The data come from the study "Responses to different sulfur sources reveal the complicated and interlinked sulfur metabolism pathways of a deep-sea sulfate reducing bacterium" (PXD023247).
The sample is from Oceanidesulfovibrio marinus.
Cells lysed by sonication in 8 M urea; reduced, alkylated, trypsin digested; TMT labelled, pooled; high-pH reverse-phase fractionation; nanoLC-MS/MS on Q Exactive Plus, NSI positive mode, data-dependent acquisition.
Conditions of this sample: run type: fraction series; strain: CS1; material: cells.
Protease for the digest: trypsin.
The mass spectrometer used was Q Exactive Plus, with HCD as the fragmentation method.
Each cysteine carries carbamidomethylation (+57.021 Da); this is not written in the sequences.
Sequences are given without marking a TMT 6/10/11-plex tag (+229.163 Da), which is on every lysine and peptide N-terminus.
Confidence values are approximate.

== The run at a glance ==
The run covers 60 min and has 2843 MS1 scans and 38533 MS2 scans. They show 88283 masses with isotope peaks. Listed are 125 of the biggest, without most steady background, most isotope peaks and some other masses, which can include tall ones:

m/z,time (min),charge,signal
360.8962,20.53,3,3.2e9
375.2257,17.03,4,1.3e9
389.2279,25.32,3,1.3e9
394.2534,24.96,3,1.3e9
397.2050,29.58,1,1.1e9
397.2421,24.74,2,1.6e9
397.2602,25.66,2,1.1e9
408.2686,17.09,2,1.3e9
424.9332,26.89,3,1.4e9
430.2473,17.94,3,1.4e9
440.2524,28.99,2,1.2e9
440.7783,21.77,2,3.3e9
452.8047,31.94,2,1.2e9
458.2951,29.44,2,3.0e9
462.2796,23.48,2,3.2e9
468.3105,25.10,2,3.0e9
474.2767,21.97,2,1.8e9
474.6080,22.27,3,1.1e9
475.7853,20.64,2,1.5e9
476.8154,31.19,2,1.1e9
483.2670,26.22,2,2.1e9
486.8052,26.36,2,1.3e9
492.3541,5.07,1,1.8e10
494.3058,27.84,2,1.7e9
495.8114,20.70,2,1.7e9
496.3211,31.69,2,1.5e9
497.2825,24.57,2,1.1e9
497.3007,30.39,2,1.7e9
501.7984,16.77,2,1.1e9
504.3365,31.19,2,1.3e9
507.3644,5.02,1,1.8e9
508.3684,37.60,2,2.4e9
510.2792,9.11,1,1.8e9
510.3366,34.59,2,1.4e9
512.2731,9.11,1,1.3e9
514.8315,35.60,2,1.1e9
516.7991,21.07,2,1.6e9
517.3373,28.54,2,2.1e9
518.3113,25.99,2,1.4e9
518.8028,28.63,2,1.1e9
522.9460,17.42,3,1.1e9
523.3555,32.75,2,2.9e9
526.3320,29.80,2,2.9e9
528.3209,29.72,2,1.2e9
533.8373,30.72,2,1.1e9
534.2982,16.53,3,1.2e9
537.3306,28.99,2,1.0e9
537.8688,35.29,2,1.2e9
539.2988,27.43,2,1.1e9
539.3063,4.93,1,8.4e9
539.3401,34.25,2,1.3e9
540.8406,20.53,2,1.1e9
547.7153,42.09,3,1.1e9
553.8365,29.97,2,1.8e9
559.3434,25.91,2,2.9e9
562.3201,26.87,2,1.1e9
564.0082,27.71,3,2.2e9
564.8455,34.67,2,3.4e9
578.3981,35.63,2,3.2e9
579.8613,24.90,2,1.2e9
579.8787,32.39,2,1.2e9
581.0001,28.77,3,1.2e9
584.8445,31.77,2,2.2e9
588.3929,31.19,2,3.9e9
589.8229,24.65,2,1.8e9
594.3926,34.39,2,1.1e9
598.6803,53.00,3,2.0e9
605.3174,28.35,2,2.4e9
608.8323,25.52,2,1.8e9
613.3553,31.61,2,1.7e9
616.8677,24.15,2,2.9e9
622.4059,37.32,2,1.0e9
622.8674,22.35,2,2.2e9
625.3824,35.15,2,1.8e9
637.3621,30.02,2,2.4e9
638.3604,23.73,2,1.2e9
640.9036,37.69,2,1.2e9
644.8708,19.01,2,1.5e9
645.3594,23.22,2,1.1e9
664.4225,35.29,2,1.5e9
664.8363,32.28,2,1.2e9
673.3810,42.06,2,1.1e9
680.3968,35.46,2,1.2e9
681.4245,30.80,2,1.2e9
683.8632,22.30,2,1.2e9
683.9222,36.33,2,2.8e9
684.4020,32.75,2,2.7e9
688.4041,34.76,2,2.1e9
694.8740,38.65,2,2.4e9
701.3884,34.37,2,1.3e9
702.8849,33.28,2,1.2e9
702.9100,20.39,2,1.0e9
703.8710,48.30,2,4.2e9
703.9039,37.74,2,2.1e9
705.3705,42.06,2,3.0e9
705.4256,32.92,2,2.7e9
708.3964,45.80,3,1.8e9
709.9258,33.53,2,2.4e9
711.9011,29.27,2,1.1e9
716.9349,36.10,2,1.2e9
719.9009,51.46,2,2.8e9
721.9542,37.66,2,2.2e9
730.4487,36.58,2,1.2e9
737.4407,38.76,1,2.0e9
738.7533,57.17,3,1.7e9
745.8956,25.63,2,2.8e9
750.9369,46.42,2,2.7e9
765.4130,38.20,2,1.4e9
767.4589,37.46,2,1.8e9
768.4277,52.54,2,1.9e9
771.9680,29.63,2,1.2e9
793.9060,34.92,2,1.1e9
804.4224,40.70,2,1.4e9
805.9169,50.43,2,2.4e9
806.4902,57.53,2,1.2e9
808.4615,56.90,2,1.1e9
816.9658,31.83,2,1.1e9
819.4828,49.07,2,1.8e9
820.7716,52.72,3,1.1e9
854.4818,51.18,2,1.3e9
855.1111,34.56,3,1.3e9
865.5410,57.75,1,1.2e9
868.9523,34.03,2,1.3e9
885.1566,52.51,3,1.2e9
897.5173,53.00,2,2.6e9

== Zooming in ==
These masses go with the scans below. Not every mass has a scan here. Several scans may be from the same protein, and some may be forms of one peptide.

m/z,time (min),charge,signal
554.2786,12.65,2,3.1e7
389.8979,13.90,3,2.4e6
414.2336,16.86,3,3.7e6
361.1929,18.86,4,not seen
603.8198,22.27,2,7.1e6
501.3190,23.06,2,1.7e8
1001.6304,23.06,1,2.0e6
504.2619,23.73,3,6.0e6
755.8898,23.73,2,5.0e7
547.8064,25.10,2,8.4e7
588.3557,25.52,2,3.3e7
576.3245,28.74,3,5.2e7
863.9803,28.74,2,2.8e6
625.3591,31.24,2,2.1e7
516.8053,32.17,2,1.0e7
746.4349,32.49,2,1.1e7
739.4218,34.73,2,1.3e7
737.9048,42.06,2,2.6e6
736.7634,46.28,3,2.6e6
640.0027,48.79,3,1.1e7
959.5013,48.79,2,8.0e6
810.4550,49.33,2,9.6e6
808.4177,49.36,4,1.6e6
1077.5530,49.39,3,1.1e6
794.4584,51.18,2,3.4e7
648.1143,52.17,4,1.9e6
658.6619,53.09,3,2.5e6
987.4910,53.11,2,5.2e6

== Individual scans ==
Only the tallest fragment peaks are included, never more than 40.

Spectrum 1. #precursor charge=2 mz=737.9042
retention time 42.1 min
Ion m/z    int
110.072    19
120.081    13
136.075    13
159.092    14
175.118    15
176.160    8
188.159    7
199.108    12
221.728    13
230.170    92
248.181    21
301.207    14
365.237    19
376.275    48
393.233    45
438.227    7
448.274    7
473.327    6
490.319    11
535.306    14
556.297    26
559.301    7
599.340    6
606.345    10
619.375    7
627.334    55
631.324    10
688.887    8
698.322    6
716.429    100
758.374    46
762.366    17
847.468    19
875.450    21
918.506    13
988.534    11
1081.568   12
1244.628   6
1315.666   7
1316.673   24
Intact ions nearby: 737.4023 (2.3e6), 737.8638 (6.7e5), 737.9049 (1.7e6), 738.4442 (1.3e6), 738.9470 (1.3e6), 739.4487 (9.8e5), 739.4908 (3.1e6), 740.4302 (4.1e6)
Peak identities:
- 376.28: y(1) +K
- 619.38: y(3) +GW
- 716.43: y(4) +P
- 847.47: y(5) +M
- 918.51: y(6) +A
- 1081.57: y(7) +Y
- 393.23: b(1) +Y
- 556.30: b(2) +Y
- 627.33: b(3) +A
- 758.37: b(4) +M
- 365.24: a(1)
- 599.34: a(3)
- 136.08: immonium Y
- 159.09: immonium W
- 230.17: tag ion
Plausible peptides:
* YYAMPGWK picked at isotope +1: 99%
From: Phosphoenolpyruvate synthase (E8L03_10395, A0ABX6NGQ3)

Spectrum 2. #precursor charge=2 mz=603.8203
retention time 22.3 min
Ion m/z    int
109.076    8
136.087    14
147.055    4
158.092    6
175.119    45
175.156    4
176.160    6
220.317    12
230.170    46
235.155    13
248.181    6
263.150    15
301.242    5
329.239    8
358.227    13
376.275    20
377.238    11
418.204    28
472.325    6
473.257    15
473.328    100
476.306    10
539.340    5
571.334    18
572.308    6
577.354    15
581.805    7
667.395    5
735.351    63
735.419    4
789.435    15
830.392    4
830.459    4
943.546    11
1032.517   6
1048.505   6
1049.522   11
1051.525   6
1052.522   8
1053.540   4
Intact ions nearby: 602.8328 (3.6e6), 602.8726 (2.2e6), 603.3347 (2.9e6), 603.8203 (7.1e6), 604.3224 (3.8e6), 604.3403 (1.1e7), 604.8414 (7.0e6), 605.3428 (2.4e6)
Peak identities:
- 175.12: y(1) +R
- 418.20: y(3) +QD
- 830.39: y(7)
- 377.24: b(1) +F
- 476.31: b(2) +V
- 577.35: b(3) +T
- 789.44: b(5) +PD
- 1032.52: b(7) +QD
- 158.09: y(1)-NH3
- 230.17: tag ion
Plausible peptides:
* FVTPDQDR: 95%
From: Transcription-repair-coupling factor (mfd, A0ABX6NC67)

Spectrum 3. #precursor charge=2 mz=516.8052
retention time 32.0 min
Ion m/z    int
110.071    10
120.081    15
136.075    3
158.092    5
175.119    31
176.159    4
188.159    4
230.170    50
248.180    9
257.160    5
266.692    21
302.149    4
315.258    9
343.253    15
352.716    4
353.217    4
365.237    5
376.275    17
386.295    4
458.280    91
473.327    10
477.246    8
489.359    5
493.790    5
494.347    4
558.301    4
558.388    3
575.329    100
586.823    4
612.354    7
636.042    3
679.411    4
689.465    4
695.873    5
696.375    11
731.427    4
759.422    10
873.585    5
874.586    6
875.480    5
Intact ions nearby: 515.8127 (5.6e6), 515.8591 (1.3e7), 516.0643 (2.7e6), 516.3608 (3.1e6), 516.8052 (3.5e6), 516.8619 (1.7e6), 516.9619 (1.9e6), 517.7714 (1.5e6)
Peak identities:
- 175.12: y(1) +R
- 575.33: y(5)
- 343.25: b(1) +L
- 458.28: b(2) +D
- 612.35: b(4) +PG
- 759.42: b(5) +F
- 158.09: y(1)-NH3
- 257.16: y(2)-NH3
- 558.30: y(5)-NH3
- 315.26: a(1)
- 731.43: a(5)
- 302.15: internal PGF
- 120.08: immonium F
- 230.17: tag ion
Plausible peptides:
* LDPGFVR: 85%
From: Phosphoenolpyruvate synthase (E8L03_10395, A0ABX6NGQ3)

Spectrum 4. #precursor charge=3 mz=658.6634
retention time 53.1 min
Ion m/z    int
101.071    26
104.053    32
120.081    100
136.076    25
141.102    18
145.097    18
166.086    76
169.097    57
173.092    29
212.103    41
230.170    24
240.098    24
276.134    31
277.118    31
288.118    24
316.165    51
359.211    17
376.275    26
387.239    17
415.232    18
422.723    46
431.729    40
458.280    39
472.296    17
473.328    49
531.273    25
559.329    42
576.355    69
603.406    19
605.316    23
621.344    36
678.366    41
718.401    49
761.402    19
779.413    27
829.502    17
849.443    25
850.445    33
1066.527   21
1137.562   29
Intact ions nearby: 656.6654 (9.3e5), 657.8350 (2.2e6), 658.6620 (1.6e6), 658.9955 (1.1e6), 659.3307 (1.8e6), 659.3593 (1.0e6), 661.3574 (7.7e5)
Peak identities:
- 166.09: y(1) +F
- 458.28: b(2) +DI
- 621.34: b(3) +Y
- 678.37: b(4) +G
- 779.41: b(5) +T
- 1066.53: b(8) +TAD
- 1137.56: b(9) +A
- 276.13: y(2)-H2O
- 277.12: y(2)-NH3
- 761.40: b(5)-H2O
- 288.12: internal TAD
- 316.17: internal PAF
- 415.23: internal PAFV
- 101.07: immonium Q
- 120.08: immonium F
- 136.08: immonium Y
- 230.17: tag ion
Plausible peptides:
* DIYGTTADAPAFVEQF: 90%
From: Mannitol dehydrogenase family protein (E8L03_11675, A0ABX6NG03)

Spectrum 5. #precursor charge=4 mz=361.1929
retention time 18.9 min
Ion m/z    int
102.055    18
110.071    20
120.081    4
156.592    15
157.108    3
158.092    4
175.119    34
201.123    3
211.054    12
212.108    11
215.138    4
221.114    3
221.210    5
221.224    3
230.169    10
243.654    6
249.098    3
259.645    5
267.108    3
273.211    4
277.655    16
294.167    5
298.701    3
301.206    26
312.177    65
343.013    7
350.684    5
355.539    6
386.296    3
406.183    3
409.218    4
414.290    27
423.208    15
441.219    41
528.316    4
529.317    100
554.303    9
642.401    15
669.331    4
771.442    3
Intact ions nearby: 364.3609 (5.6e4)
Peak identities:
- 175.12: y(1) +R
- 409.22: y(3) +AY
- 350.68: b(4)^2
- 157.11: y(1)-H2O
- 158.09: y(1)-NH3
- 110.07: immonium H
- 120.08: immonium F
- 230.17: tag ion
Plausible peptides:
* FHADVPHAYR: 90%
From: Helix-turn-helix transcriptional regulator (E8L03_10100, A0ABX6NF80)

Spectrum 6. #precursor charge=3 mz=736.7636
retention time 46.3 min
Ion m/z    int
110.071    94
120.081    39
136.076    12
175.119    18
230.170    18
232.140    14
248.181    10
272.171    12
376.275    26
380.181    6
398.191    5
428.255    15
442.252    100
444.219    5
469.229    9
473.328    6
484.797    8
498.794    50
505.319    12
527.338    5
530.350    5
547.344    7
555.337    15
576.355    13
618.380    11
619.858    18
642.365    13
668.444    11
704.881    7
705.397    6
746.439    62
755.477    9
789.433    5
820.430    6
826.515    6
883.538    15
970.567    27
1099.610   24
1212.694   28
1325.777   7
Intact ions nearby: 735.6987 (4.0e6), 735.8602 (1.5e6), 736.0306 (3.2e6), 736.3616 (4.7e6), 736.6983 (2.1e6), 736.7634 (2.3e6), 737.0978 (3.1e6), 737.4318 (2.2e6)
Peak identities:
- 175.12: y(1) +R
- 668.44: y(6)
- 755.48: y(7) +S
- 826.52: y(8) +A
- 883.54: y(9) +G
- 970.57: y(10) +S
- 1099.61: y(11) +E
- 1212.69: y(12) +L
- 1325.78: y(13) +L
- 547.34: b(3) +AFV
- 618.38: b(4) +A
- 746.44: b(5) +Q
- 442.25: b(6)^2 +H
- 498.79: b(7)^2 +L
- 555.34: b(8)^2 +L
- 619.86: b(9)^2 +E
- 110.07: immonium H
- 120.08: immonium F
- 230.17: tag ion
Plausible peptides:
* AFVAQHLLESGASPVVVVR: 99%
From: Transcription-repair-coupling factor (mfd, A0ABX6NC67)
Another precursor seems to contribute: SPIDFTFDSM(ox)DEAEK (3+), giving y(1) 376.28, y(2) 505.32, b(3) 527.34, y(3) 576.36, b(4) 642.37, y(4) 705.40, b(5) 789.43, y(5) 820.43

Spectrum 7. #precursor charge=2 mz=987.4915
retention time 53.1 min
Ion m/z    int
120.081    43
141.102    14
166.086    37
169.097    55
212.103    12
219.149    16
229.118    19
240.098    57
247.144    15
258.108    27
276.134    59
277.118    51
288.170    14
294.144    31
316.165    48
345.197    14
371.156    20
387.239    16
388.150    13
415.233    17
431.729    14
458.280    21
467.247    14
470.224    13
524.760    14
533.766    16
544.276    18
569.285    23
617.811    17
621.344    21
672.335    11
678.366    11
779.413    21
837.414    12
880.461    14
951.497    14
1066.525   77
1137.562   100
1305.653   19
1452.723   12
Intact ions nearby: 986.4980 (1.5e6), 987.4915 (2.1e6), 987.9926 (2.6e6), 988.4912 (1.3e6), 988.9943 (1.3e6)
Same neutral mass as scan 4, at another charge and at about the same time. Shared peaks include that scan's b(2), b(3), b(4), b(5), b(8), b(9) and y(1).
Peak identities:
- 166.09: y(1) +F
- 294.14: y(2) +Q
- 837.41: y(7)
- 345.20: b(1) +D
- 458.28: b(2) +I
- 621.34: b(3) +Y
- 678.37: b(4) +G
- 779.41: b(5) +T
- 880.46: b(6) +T
- 951.50: b(7) +A
- 1066.53: b(8) +D
- 1137.56: b(9) +A
- 1305.65: b(11) +PA
- 1452.72: b(12) +F
- 276.13: y(2)-H2O
- 277.12: y(2)-NH3
- 141.10: internal AP-CO
- 169.10: internal AP
- 219.15: internal FV-CO
- 229.12: internal VE
- 240.10: internal EQ-H2O
- 247.14: internal FV
- 258.11: internal EQ
- 316.17: internal PAF
- 415.23: internal PAFV
- 544.28: internal PAFVE
- 672.34: internal PAFVEQ
- 120.08: immonium F
Plausible peptides:
* DIYGTTADAPAFVEQF: 99%
From: Mannitol dehydrogenase family protein (E8L03_11675, A0ABX6NG03)

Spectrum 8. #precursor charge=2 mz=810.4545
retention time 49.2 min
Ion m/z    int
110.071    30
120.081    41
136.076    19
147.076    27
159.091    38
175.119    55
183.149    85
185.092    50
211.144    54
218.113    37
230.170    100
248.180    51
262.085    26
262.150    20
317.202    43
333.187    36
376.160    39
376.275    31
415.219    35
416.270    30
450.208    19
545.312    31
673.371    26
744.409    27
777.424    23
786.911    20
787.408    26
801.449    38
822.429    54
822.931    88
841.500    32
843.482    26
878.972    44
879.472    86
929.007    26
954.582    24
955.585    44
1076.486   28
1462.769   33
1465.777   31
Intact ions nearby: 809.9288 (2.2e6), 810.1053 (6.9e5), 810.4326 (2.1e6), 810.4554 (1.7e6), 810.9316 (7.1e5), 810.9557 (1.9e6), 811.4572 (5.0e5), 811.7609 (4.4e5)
Peak identities:
- 175.12: y(1) +R
- 450.21: y(3) +GW(diox)
- 777.42: y(6) +TLL
- 317.20: b(1) +S
- 416.27: b(2) +V
- 545.31: b(3) +E
- 673.37: b(4) +Q
- 744.41: b(5) +A
- 843.48: b(6) +V
- 376.16: y(2)-NH3
- 801.45: parent-H2O^2
- 159.09: immonium W
- 230.17: tag ion
Plausible peptides:
* SVEQAVTLLGW(diox)R: 90%
From: HDOD domain-containing protein (E8L03_18170, A0ABX6NJA6)

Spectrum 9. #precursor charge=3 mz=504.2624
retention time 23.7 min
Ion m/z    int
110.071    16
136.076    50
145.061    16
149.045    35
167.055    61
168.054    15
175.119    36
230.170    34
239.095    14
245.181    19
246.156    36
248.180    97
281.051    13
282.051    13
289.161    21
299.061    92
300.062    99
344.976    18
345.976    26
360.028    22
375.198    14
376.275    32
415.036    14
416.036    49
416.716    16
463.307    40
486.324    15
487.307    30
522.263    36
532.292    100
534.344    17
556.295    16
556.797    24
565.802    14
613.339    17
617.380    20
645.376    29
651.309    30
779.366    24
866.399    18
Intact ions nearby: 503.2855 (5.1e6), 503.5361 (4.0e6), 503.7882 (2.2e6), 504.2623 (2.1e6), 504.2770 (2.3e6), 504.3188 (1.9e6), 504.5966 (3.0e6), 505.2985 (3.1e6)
Peak identities:
- 175.12: y(1) +R
- 246.16: y(2) +A
- 375.20: y(3) +E
- 522.26: y(4) +F
- 651.31: y(5) +E
- 779.37: y(7) +GA
- 866.40: y(8) +S
- 532.29: b(4)
- 645.38: b(5) +I
- 617.38: a(5)
- 230.17: tag ion
Plausible peptides:
* STGGISGAEFEAR: 99%
From: Phosphoenolpyruvate synthase (E8L03_10395, A0ABX6NGQ3)

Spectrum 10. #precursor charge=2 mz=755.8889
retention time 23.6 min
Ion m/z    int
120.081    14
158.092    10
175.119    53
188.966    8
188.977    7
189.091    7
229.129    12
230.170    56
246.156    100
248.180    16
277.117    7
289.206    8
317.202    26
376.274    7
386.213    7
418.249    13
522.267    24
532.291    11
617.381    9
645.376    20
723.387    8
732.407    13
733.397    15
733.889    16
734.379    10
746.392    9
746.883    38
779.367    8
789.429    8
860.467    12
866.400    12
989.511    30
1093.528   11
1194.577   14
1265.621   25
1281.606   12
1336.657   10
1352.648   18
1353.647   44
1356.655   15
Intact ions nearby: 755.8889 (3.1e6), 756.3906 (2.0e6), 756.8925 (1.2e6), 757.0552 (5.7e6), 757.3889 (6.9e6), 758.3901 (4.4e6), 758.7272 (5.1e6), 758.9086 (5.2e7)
Same neutral mass as scan 9, at another charge and at about the same time. Recurring here: that scan's b(4), b(5), y(1), y(2), y(4), y(7) and y(8).
Peak identities:
- 175.12: y(1) +R
- 246.16: y(2) +A
- 522.27: y(4) +FE
- 779.37: y(7) +GAE
- 866.40: y(8) +S
- 1093.53: y(11) +GGI
- 1194.58: y(12) +T
- 317.20: b(1) +S
- 418.25: b(2) +T
- 532.29: b(4) +GG
- 645.38: b(5) +I
- 732.41: b(6) +S
- 789.43: b(7) +G
- 860.47: b(8) +A
- 989.51: b(9) +E
- 1265.62: b(11) +FE
- 1336.66: b(12) +A
- 158.09: y(1)-NH3
- 229.13: y(2)-NH3
- 289.21: a(1)
- 617.38: a(5)
- 746.88: parent-H2O^2
- 277.12: internal EF
- 120.08: immonium F
- 230.17: tag ion
Plausible peptides:
* STGGISGAEFEAR: 99%
From: Phosphoenolpyruvate synthase (E8L03_10395, A0ABX6NGQ3)

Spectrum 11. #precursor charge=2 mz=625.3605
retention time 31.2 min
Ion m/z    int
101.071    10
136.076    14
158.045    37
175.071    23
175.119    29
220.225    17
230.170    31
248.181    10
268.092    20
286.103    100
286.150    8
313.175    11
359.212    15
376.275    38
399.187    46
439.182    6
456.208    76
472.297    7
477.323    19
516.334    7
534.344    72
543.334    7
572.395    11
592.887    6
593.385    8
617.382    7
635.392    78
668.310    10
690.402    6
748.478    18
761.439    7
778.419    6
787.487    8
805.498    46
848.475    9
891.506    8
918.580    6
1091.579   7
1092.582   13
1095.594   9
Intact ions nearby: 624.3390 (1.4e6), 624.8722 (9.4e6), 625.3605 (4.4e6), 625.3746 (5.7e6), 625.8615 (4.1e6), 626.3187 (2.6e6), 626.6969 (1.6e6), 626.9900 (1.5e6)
Peak identities:
- 175.12: y(1) +R
- 778.42: y(7)
- 891.51: y(8) +L
- 359.21: b(1) +E
- 472.30: b(2) +L
- 543.33: b(3) +A
- 690.40: b(4) +F
- 761.44: b(5) +A
- 848.48: b(6) +S
- 286.15: y(2)-NH3
- 101.07: immonium Q
- 230.17: tag ion
Plausible peptides:
* ELAFASVQR: 90%
From: HDOD domain-containing protein (E8L03_18170, A0ABX6NJA6)

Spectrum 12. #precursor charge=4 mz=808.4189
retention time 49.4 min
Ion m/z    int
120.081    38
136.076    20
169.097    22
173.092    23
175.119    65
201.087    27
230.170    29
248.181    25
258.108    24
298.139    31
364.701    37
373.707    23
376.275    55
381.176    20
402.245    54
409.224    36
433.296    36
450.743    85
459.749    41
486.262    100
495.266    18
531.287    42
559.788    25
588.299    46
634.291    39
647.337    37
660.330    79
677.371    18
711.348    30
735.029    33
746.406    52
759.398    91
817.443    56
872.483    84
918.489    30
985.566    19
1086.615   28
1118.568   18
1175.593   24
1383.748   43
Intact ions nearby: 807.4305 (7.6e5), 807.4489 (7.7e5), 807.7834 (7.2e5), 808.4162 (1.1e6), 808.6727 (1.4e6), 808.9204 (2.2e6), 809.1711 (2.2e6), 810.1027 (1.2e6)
Peak identities:
- 175.12: y(1) +R
- 402.25: y(4) +GAV
- 531.29: y(5) +E
- 660.33: y(6) +E
- 759.40: y(7) +V
- 872.48: y(8) +L
- 985.57: y(9) +L
- 1086.62: y(10) +T
- 1383.75: y(13) +PAE
- 647.34: b(4)
- 746.41: b(5) +V
- 817.44: b(6) +A
- 918.49: b(7) +T
- 1118.57: b(9) +AE
- 1175.59: b(10) +G
- 169.10: internal PA
- 173.09: internal AT
- 201.09: internal AE
- 258.11: internal AEG
- 298.14: internal PAE
- 230.17: tag ion
Plausible peptides:
* NAMTVATAEGVGGTVDGSPAETLLVEEGAVR: 99%
From: Phosphoenolpyruvate synthase (E8L03_10395, A0ABX6NGQ3)

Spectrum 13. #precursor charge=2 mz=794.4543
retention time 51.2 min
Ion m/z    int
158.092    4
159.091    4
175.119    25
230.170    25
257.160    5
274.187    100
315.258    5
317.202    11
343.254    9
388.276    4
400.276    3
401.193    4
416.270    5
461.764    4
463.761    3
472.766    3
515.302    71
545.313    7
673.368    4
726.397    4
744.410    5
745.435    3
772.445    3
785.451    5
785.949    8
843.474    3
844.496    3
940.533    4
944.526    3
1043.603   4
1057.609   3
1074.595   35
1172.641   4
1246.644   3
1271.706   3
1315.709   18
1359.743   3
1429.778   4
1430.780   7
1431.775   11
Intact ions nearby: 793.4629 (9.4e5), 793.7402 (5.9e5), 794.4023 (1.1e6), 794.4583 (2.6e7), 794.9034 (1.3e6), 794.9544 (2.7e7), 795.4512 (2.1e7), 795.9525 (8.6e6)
Compared with scan 8, this peptide measures about 32.00 Da lighter. Recurring here: that scan's b(1), b(2), b(3), b(4), b(5), b(6) and y(1). Shifted by that mass: that scan's y(6) to 745.44.
Peak identities:
- 175.12: y(1) +R
- 745.44: y(6)
- 844.50: y(7) +V
- 1043.60: y(9) +QA
- 1172.64: y(10) +E
- 1271.71: y(11) +V
- 317.20: b(1) +S
- 416.27: b(2) +V
- 545.31: b(3) +E
- 673.37: b(4) +Q
- 744.41: b(5) +A
- 843.47: b(6) +V
- 944.53: b(7) +T
- 1057.61: b(8) +L
- 158.09: y(1)-NH3
- 401.19: y(3)-NH3
- 726.40: b(5)-H2O
- 388.28: a(2)
- 785.45: parent-H2O^2
- 785.95: parent-NH3^2
- 159.09: immonium W
- 230.17: tag ion
Plausible peptides:
* SVEQAVTLLGWR: 99%
From: HDOD domain-containing protein (E8L03_18170, A0ABX6NJA6)

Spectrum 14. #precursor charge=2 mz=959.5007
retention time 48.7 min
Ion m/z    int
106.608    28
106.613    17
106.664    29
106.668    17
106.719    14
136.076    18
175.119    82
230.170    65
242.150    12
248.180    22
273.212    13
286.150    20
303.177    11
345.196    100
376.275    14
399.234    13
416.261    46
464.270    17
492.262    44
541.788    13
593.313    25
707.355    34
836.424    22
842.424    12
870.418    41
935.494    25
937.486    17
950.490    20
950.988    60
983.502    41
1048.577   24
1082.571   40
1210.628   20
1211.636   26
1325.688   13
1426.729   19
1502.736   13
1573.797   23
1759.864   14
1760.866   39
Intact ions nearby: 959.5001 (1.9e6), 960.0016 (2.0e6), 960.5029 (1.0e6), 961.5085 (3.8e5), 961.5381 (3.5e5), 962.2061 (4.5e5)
Peak identities:
- 175.12: y(1) +R
- 303.18: y(2) +Q
- 416.26: y(3) +L
- 836.42: y(6) +QYE
- 935.49: y(7) +V
- 1048.58: y(8) +L
- 1211.64: y(9) +Y
- 1325.69: y(10) +N
- 1426.73: y(11) +T
- 1573.80: y(12) +F
- 345.20: b(1) +D
- 492.26: b(2) +F
- 593.31: b(3) +T
- 707.36: b(4) +N
- 870.42: b(5) +Y
- 983.50: b(6) +L
- 1082.57: b(7) +V
- 1210.63: b(8) +Q
- 1502.74: b(10) +YE
- 286.15: y(2)-NH3
- 399.23: y(3)-NH3
- 464.27: a(2)
- 842.42: a(5)
- 950.49: parent-H2O^2
- 950.99: parent-NH3^2
- 242.15: internal LQ
- 136.08: immonium Y
- 230.17: tag ion
Plausible peptides:
* DFTNYLVQYELQR: 99%
From: Phosphoenolpyruvate synthase (E8L03_10395, A0ABX6NGQ3)

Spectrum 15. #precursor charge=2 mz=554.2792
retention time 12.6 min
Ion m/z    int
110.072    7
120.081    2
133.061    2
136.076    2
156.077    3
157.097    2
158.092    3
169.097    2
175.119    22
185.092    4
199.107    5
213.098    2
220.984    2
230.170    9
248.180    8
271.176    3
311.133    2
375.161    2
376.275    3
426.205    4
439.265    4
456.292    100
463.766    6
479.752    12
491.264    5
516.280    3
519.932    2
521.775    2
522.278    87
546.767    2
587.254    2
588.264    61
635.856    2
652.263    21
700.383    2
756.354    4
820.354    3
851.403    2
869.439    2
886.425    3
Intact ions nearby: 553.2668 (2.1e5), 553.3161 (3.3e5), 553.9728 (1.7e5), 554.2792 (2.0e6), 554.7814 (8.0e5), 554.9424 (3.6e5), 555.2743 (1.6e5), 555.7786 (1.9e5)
Peak identities:
- 175.12: y(1) +R
- 456.29: y(4) +PAI
- 652.26: b(3) +M(ox)CD
- 820.35: b(5) +PA
- 158.09: y(1)-NH3
- 271.18: y(2)-NH3
- 439.27: y(4)-NH3
- 588.26: b(3)-CH4SO
- 756.35: b(5)-CH4SO
- 869.44: b(6)-CH4SO
- 522.28: parent-CH4SO^2
- 230.17: tag ion
Plausible peptides:
* M(ox)CDPAIR: 95%
From: Mannitol dehydrogenase family protein (E8L03_11675, A0ABX6NG03)

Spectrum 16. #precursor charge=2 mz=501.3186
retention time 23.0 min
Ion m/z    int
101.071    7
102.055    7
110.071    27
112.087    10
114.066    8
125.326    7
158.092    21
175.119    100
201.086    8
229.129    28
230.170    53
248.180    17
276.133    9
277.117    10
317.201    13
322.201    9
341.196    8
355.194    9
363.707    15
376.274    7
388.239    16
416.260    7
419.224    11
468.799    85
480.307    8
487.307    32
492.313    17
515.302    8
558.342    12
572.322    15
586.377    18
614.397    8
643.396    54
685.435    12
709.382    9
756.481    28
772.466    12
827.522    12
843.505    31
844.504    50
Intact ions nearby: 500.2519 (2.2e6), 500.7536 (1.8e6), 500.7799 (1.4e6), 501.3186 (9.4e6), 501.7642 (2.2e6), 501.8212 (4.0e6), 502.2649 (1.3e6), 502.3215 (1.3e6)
Peak identities:
- 175.12: y(1) +R
- 416.26: y(4) +GLA
- 614.40: y(6) +VV
- 685.44: y(7) +A
- 317.20: b(1) +S
- 388.24: b(2) +A
- 487.31: b(3) +V
- 586.38: b(4) +V
- 643.40: b(5) +G
- 756.48: b(6) +L
- 827.52: b(7) +A
- 158.09: y(1)-NH3
- 229.13: y(2)-NH3
- 492.31: parent-H2O^2
- 112.09: immonium R-NH3
- 230.17: tag ion
Plausible peptides:
* SAVVGLAR: 99%
From: Mannitol dehydrogenase family protein (E8L03_11675, A0ABX6NG03)

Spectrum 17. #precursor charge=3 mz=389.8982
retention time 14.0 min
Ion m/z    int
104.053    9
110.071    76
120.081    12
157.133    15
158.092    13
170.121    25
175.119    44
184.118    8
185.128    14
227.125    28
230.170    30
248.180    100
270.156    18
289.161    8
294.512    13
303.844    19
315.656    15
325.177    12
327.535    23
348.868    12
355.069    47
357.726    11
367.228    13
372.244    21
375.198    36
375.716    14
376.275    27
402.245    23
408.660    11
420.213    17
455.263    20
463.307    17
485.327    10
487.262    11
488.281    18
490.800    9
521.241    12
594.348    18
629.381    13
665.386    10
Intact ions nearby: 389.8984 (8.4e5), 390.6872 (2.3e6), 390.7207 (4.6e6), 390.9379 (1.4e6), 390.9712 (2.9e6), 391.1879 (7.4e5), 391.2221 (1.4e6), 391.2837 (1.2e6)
Peak identities:
- 175.12: y(1) +R
- 289.16: y(2) +N
- 402.25: y(3) +L
- 270.16: y(4)^2 +H
- 372.24: b(2) +AA
- 485.33: b(3) +L
- 629.38: b(5) +SG
- 158.09: y(1)-NH3
- 488.28: b(8)-H2O^2
- 110.07: immonium H
- 230.17: tag ion
Plausible peptides:
* AALSGHLNR: 99%
From: HhH-GPD domain-containing protein (E8L03_16755, A0ABX6NLH2)

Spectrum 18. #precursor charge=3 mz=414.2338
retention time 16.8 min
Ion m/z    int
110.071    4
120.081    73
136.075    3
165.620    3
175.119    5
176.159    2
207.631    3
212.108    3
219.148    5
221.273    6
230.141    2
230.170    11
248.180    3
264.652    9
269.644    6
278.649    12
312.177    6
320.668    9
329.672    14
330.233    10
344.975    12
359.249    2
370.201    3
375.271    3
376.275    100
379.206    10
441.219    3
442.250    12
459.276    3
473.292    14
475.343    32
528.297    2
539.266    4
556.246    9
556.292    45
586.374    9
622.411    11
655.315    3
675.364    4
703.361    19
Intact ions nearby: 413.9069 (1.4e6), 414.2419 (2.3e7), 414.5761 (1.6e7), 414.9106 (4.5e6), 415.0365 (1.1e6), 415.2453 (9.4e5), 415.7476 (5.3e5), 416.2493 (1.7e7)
Peak identities:
- 175.12: y(1) +R
- 312.18: y(2) +H
- 441.22: y(3) +E
- 556.25: y(4) +D
- 655.32: y(5) +V
- 473.29: b(3) +SVG
- 586.37: b(4) +L
- 212.11: y(3)-H2O^2
- 110.07: immonium H
- 230.17: tag ion
Plausible peptides:
* SVGLVDEHR: 90%
From: DEAD/DEAH box helicase (E8L03_14150, A0ABX6NMK5)

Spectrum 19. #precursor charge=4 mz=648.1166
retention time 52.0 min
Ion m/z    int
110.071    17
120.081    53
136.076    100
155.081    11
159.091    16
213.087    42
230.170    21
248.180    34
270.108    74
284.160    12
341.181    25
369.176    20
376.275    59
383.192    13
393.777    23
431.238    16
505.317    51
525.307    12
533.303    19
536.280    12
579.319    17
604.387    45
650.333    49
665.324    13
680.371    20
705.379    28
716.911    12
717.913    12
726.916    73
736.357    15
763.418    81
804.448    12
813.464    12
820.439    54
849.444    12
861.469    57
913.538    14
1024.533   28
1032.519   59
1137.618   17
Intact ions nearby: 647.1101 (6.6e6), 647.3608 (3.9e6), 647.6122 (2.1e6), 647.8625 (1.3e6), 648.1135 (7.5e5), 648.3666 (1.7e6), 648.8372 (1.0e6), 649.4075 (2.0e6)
Peak identities:
- 376.28: y(1) +K
- 505.32: y(2) +E
- 604.39: y(3) +V
- 726.92: y(11)^2
- 705.38: b(5)
- 804.45: b(6) +V
- 861.47: b(7) +G
- 1024.53: b(8) +Y
- 1137.62: b(9) +L
- 717.91: y(11)-H2O^2
- 536.28: internal PPQNV
- 665.32: internal PPQNVE
- 136.08: immonium Y
- 230.17: tag ion
Plausible peptides:
* VTGSMVGYLPPQNVEAIVEK: 90%
From: Mannitol dehydrogenase family protein (E8L03_11675, A0ABX6NG03)

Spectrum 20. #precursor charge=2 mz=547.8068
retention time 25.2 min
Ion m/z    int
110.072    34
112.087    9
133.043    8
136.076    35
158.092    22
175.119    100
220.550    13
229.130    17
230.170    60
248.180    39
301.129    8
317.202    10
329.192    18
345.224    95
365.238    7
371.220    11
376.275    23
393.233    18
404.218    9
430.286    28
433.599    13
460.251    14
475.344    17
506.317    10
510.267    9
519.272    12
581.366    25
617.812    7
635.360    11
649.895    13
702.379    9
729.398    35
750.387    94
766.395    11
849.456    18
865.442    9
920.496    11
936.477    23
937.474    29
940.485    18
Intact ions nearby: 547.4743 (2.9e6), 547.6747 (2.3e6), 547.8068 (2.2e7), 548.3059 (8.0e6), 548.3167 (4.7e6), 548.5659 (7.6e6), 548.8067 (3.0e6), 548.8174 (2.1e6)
Peak identities:
- 175.12: y(1) +R
- 345.22: y(3) +VA
- 460.25: y(4) +D
- 702.38: y(6) +LE
- 393.23: b(1) +Y
- 506.32: b(2) +L
- 635.36: b(3) +E
- 750.39: b(4) +D
- 849.46: b(5) +V
- 920.50: b(6) +A
- 158.09: y(1)-NH3
- 229.13: y(2)-NH3
- 365.24: a(1)
- 112.09: immonium R-NH3
- 136.08: immonium Y
- 230.17: tag ion
Plausible peptides:
* YLEDVAR: 99%
From: HhH-GPD domain-containing protein (E8L03_16755, A0ABX6NLH2)

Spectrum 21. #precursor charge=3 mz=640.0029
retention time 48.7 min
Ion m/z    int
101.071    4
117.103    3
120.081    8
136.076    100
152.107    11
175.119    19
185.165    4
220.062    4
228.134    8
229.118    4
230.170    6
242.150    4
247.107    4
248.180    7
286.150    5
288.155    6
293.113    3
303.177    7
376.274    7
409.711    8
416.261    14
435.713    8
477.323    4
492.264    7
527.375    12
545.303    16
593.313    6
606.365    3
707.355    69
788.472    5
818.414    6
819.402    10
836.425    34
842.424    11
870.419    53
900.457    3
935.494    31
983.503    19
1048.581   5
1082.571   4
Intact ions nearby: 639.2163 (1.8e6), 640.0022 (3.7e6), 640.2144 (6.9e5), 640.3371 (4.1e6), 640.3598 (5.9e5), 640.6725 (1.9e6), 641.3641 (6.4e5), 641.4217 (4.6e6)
The same neutral mass as scan 14, at another charge and at about the same time. The peaks in common include that scan's b(6), b(7), y(1), y(2), y(3), y(6), y(7) and y(8).
Peak identities:
- 175.12: y(1) +R
- 303.18: y(2) +Q
- 416.26: y(3) +L
- 545.30: y(4) +E
- 836.43: y(6) +QY
- 935.49: y(7) +V
- 1048.58: y(8) +L
- 492.26: b(2) +DF
- 593.31: b(3) +T
- 707.36: b(4) +N
- 870.42: b(5) +Y
- 983.50: b(6) +L
- 1082.57: b(7) +V
- 286.15: y(2)-NH3
- 818.41: y(6)-H2O
- 819.40: y(6)-NH3
- 409.71: y(6)-H2O^2
- 842.42: a(5)
- 228.13: internal VQ
- 242.15: internal LQ
- 293.11: internal YE
- 101.07: immonium Q
- 120.08: immonium F
- 136.08: immonium Y
- 230.17: tag ion
Plausible peptides:
* DFTNYLVQYELQR: 99%
From: Phosphoenolpyruvate synthase (E8L03_10395, A0ABX6NGQ3)

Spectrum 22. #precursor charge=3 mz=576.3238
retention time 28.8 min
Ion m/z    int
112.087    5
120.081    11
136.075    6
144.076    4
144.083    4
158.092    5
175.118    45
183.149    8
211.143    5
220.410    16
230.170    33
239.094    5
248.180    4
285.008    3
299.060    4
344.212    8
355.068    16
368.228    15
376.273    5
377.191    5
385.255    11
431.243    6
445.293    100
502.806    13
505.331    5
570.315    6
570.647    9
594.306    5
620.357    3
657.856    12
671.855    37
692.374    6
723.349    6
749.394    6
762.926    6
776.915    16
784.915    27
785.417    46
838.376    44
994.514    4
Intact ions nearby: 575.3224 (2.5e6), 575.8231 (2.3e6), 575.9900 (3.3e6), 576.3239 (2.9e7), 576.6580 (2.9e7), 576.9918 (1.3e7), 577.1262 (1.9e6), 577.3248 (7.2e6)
Peak identities:
- 175.12: y(1) +R
- 385.26: y(3) +PL
- 445.29: y(5)^2 +FK
- 502.81: y(6)^2 +D
- 692.37: y(9)^2 +SYE
- 344.21: b(1) +N
- 431.24: b(2) +S
- 594.31: b(3) +Y
- 723.35: b(4) +E
- 838.38: b(5) +D
- 671.86: b(7)^2 +FK
- 776.92: b(9)^2 +PL
- 158.09: y(1)-NH3
- 368.23: y(3)-NH3
- 570.32: parent-H2O^3
- 570.65: parent-NH3^3
- 183.15: internal PL-CO
- 211.14: internal PL
- 505.33: internal FK
- 620.36: internal DFK
- 112.09: immonium R-NH3
- 120.08: immonium F
- 136.08: immonium Y
- 230.17: tag ion
Plausible peptides:
* NSYEDFKPLR: 99%
From: Phosphoenolpyruvate synthase (E8L03_10395, A0ABX6NGQ3)

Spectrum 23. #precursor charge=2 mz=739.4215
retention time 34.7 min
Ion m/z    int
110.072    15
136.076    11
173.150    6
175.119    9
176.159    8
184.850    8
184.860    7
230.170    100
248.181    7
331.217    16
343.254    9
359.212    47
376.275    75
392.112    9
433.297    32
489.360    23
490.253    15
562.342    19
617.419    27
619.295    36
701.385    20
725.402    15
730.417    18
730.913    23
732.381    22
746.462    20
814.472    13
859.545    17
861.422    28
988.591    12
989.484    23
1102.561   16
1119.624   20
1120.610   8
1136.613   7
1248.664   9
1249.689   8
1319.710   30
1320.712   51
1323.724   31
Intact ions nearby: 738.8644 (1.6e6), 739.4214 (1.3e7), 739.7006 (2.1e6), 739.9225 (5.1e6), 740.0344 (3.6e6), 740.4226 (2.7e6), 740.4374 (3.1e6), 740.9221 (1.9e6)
Peak identities:
- 376.28: y(1) +K
- 489.36: y(2) +I
- 617.42: y(3) +Q
- 746.46: y(4) +E
- 859.55: y(5) +L
- 988.59: y(6) +E
- 1119.62: y(7) +M
- 359.21: b(1) +E
- 490.25: b(2) +M
- 619.30: b(3) +E
- 732.38: b(4) +L
- 861.42: b(5) +E
- 989.48: b(6) +Q
- 1102.56: b(7) +I
- 331.22: a(1)
- 730.42: parent-H2O^2
- 730.91: parent-NH3^2
- 230.17: tag ion
Plausible peptides:
* EMELEQIK: 99%
From: HhH-GPD domain-containing protein (E8L03_16755, A0ABX6NLH2)
Another precursor seems to contribute: AM(ox)GPVIDEM(ox)ASEYEGK (3+), giving y(2) 433.30, y(3) 562.34, b(5) 701.39, y(4) 725.40, b(6) 814.47

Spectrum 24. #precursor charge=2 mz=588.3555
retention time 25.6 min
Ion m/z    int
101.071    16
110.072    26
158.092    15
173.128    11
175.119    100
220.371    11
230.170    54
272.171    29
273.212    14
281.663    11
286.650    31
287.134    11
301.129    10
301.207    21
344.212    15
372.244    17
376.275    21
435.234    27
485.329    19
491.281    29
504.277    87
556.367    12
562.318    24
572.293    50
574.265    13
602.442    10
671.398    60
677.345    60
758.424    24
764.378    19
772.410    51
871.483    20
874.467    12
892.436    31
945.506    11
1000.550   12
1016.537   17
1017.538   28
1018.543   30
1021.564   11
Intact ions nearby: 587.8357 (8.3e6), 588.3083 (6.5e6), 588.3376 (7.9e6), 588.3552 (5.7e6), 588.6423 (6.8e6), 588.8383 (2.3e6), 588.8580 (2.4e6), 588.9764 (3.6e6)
Peak identities: none made
Plausible peptides: unknown
Several fragments fit a peptide of similar m/z: NFADSQVTVHYPR (3+), giving y(1) 175.12, y(2) 272.17, y(3) 435.23, b(2) 491.28, b(3) 562.32, y(4) 572.29, b(4) 677.35, b(5) 764.38, y(6) 772.41, y(7) 871.48, b(6) 892.44

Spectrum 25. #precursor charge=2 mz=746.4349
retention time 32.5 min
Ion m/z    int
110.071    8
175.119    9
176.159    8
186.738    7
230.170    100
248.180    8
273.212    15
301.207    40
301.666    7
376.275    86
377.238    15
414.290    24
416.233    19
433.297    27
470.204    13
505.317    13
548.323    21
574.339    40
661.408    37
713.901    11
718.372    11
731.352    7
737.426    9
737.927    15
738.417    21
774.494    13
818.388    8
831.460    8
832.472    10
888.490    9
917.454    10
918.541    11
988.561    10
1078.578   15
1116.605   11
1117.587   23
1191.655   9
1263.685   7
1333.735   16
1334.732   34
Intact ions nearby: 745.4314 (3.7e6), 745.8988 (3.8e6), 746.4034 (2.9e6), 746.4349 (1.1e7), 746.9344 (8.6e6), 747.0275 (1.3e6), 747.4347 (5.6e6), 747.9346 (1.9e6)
Peak identities:
- 376.28: y(1) +K
- 505.32: y(2) +E
- 661.41: y(4) +GV
- 774.49: y(5) +L
- 918.54: y(7) +GS
- 1078.58: y(8) +C
- 1191.66: y(9) +L
- 301.21: b(1) +A
- 414.29: b(2) +L
- 718.37: b(5) +CGS
- 831.46: b(6) +L
- 888.49: b(7) +G
- 1116.61: b(9) +VE
- 273.21: a(1)
- 737.43: parent-H2O^2
- 737.93: parent-NH3^2
- 230.17: tag ion
Plausible peptides:
* ALCGSLGVEK: 99%
From: Transcription-repair-coupling factor (mfd, A0ABX6NC67)

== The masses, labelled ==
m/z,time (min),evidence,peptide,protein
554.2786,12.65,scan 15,M(ox)CDPAIR,Mannitol dehydrogenase family protein (A0ABX6NG03)
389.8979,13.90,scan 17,AALSGHLNR,HhH-GPD domain-containing protein (A0ABX6NLH2)
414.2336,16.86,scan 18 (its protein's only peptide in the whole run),SVGLVDEHR,DEAD/DEAH box helicase (A0ABX6NMK5) (rests on one peptide)
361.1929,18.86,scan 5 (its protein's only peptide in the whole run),FHADVPHAYR,Helix-turn-helix transcriptional regulator (A0ABX6NF80) (rests on one peptide)
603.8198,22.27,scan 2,FVTPDQDR,mfd
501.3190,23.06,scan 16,SAVVGLAR,Mannitol dehydrogenase family protein (A0ABX6NG03)
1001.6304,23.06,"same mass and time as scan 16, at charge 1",SAVVGLAR,Mannitol dehydrogenase family protein (A0ABX6NG03)
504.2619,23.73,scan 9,STGGISGAEFEAR,Phosphoenolpyruvate synthase (A0ABX6NGQ3)
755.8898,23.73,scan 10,STGGISGAEFEAR,Phosphoenolpyruvate synthase (A0ABX6NGQ3)
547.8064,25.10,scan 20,YLEDVAR,HhH-GPD domain-containing protein (A0ABX6NLH2)
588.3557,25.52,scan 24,unknown,-
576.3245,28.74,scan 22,NSYEDFKPLR,Phosphoenolpyruvate synthase (A0ABX6NGQ3)
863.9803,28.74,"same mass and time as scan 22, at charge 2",NSYEDFKPLR,Phosphoenolpyruvate synthase (A0ABX6NGQ3)
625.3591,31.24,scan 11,ELAFASVQR,HDOD domain-containing protein (A0ABX6NJA6)
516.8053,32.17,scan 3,LDPGFVR,Phosphoenolpyruvate synthase (A0ABX6NGQ3)
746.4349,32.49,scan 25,ALCGSLGVEK,mfd
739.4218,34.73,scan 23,EMELEQIK,HhH-GPD domain-containing protein (A0ABX6NLH2)
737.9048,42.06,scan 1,YYAMPGWK picked at isotope +1,Phosphoenolpyruvate synthase (A0ABX6NGQ3)
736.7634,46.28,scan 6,AFVAQHLLESGASPVVVVR,mfd
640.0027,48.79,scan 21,DFTNYLVQYELQR,Phosphoenolpyruvate synthase (A0ABX6NGQ3)
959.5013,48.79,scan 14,DFTNYLVQYELQR,Phosphoenolpyruvate synthase (A0ABX6NGQ3)
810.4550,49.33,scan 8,SVEQAVTLLGW(diox)R,HDOD domain-containing protein (A0ABX6NJA6)
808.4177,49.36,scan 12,NAMTVATAEGVGGTVDGSPAETLLVEEGAVR,Phosphoenolpyruvate synthase (A0ABX6NGQ3)
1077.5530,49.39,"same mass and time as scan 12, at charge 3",NAMTVATAEGVGGTVDGSPAETLLVEEGAVR,Phosphoenolpyruvate synthase (A0ABX6NGQ3)
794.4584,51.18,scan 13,SVEQAVTLLGWR,HDOD domain-containing protein (A0ABX6NJA6)
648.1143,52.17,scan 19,VTGSMVGYLPPQNVEAIVEK,Mannitol dehydrogenase family protein (A0ABX6NG03)
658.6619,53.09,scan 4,DIYGTTADAPAFVEQF,Mannitol dehydrogenase family protein (A0ABX6NG03)
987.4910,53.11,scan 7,DIYGTTADAPAFVEQF,Mannitol dehydrogenase family protein (A0ABX6NG03)

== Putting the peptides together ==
- Scans 1, 3, 9, 10, 12, 14, 21 and 22: 6 peptides of Phosphoenolpyruvate synthase (E8L03_10395, A0ABX6NGQ3). These scans cover residues 195-207, 216-236, 259-268, 793-799 and 912-942 of its 1060 residues.
- Scans 2, 6 and 25: 3 peptides of Transcription-repair-coupling factor (mfd, A0ABX6NC67). These scans cover residues 28-46, 945-952 and 1094-1103 of its 1180 residues.
- Scans 4, 7, 15, 16 and 19: 4 peptides of Mannitol dehydrogenase family protein (E8L03_11675, A0ABX6NG03). These scans cover residues 99-125, 201-208 and 453-468 of its 492 residues.
- Scans 8, 11 and 13: 2 peptides of HDOD domain-containing protein (E8L03_18170, A0ABX6NJA6). These scans cover residues 261-272 and 294-302 of its 420 residues.
- Scans 17, 20 and 23: 3 peptides of HhH-GPD domain-containing protein (E8L03_16755, A0ABX6NLH2). These scans cover residues 197-212 and 217-224 of its 303 residues.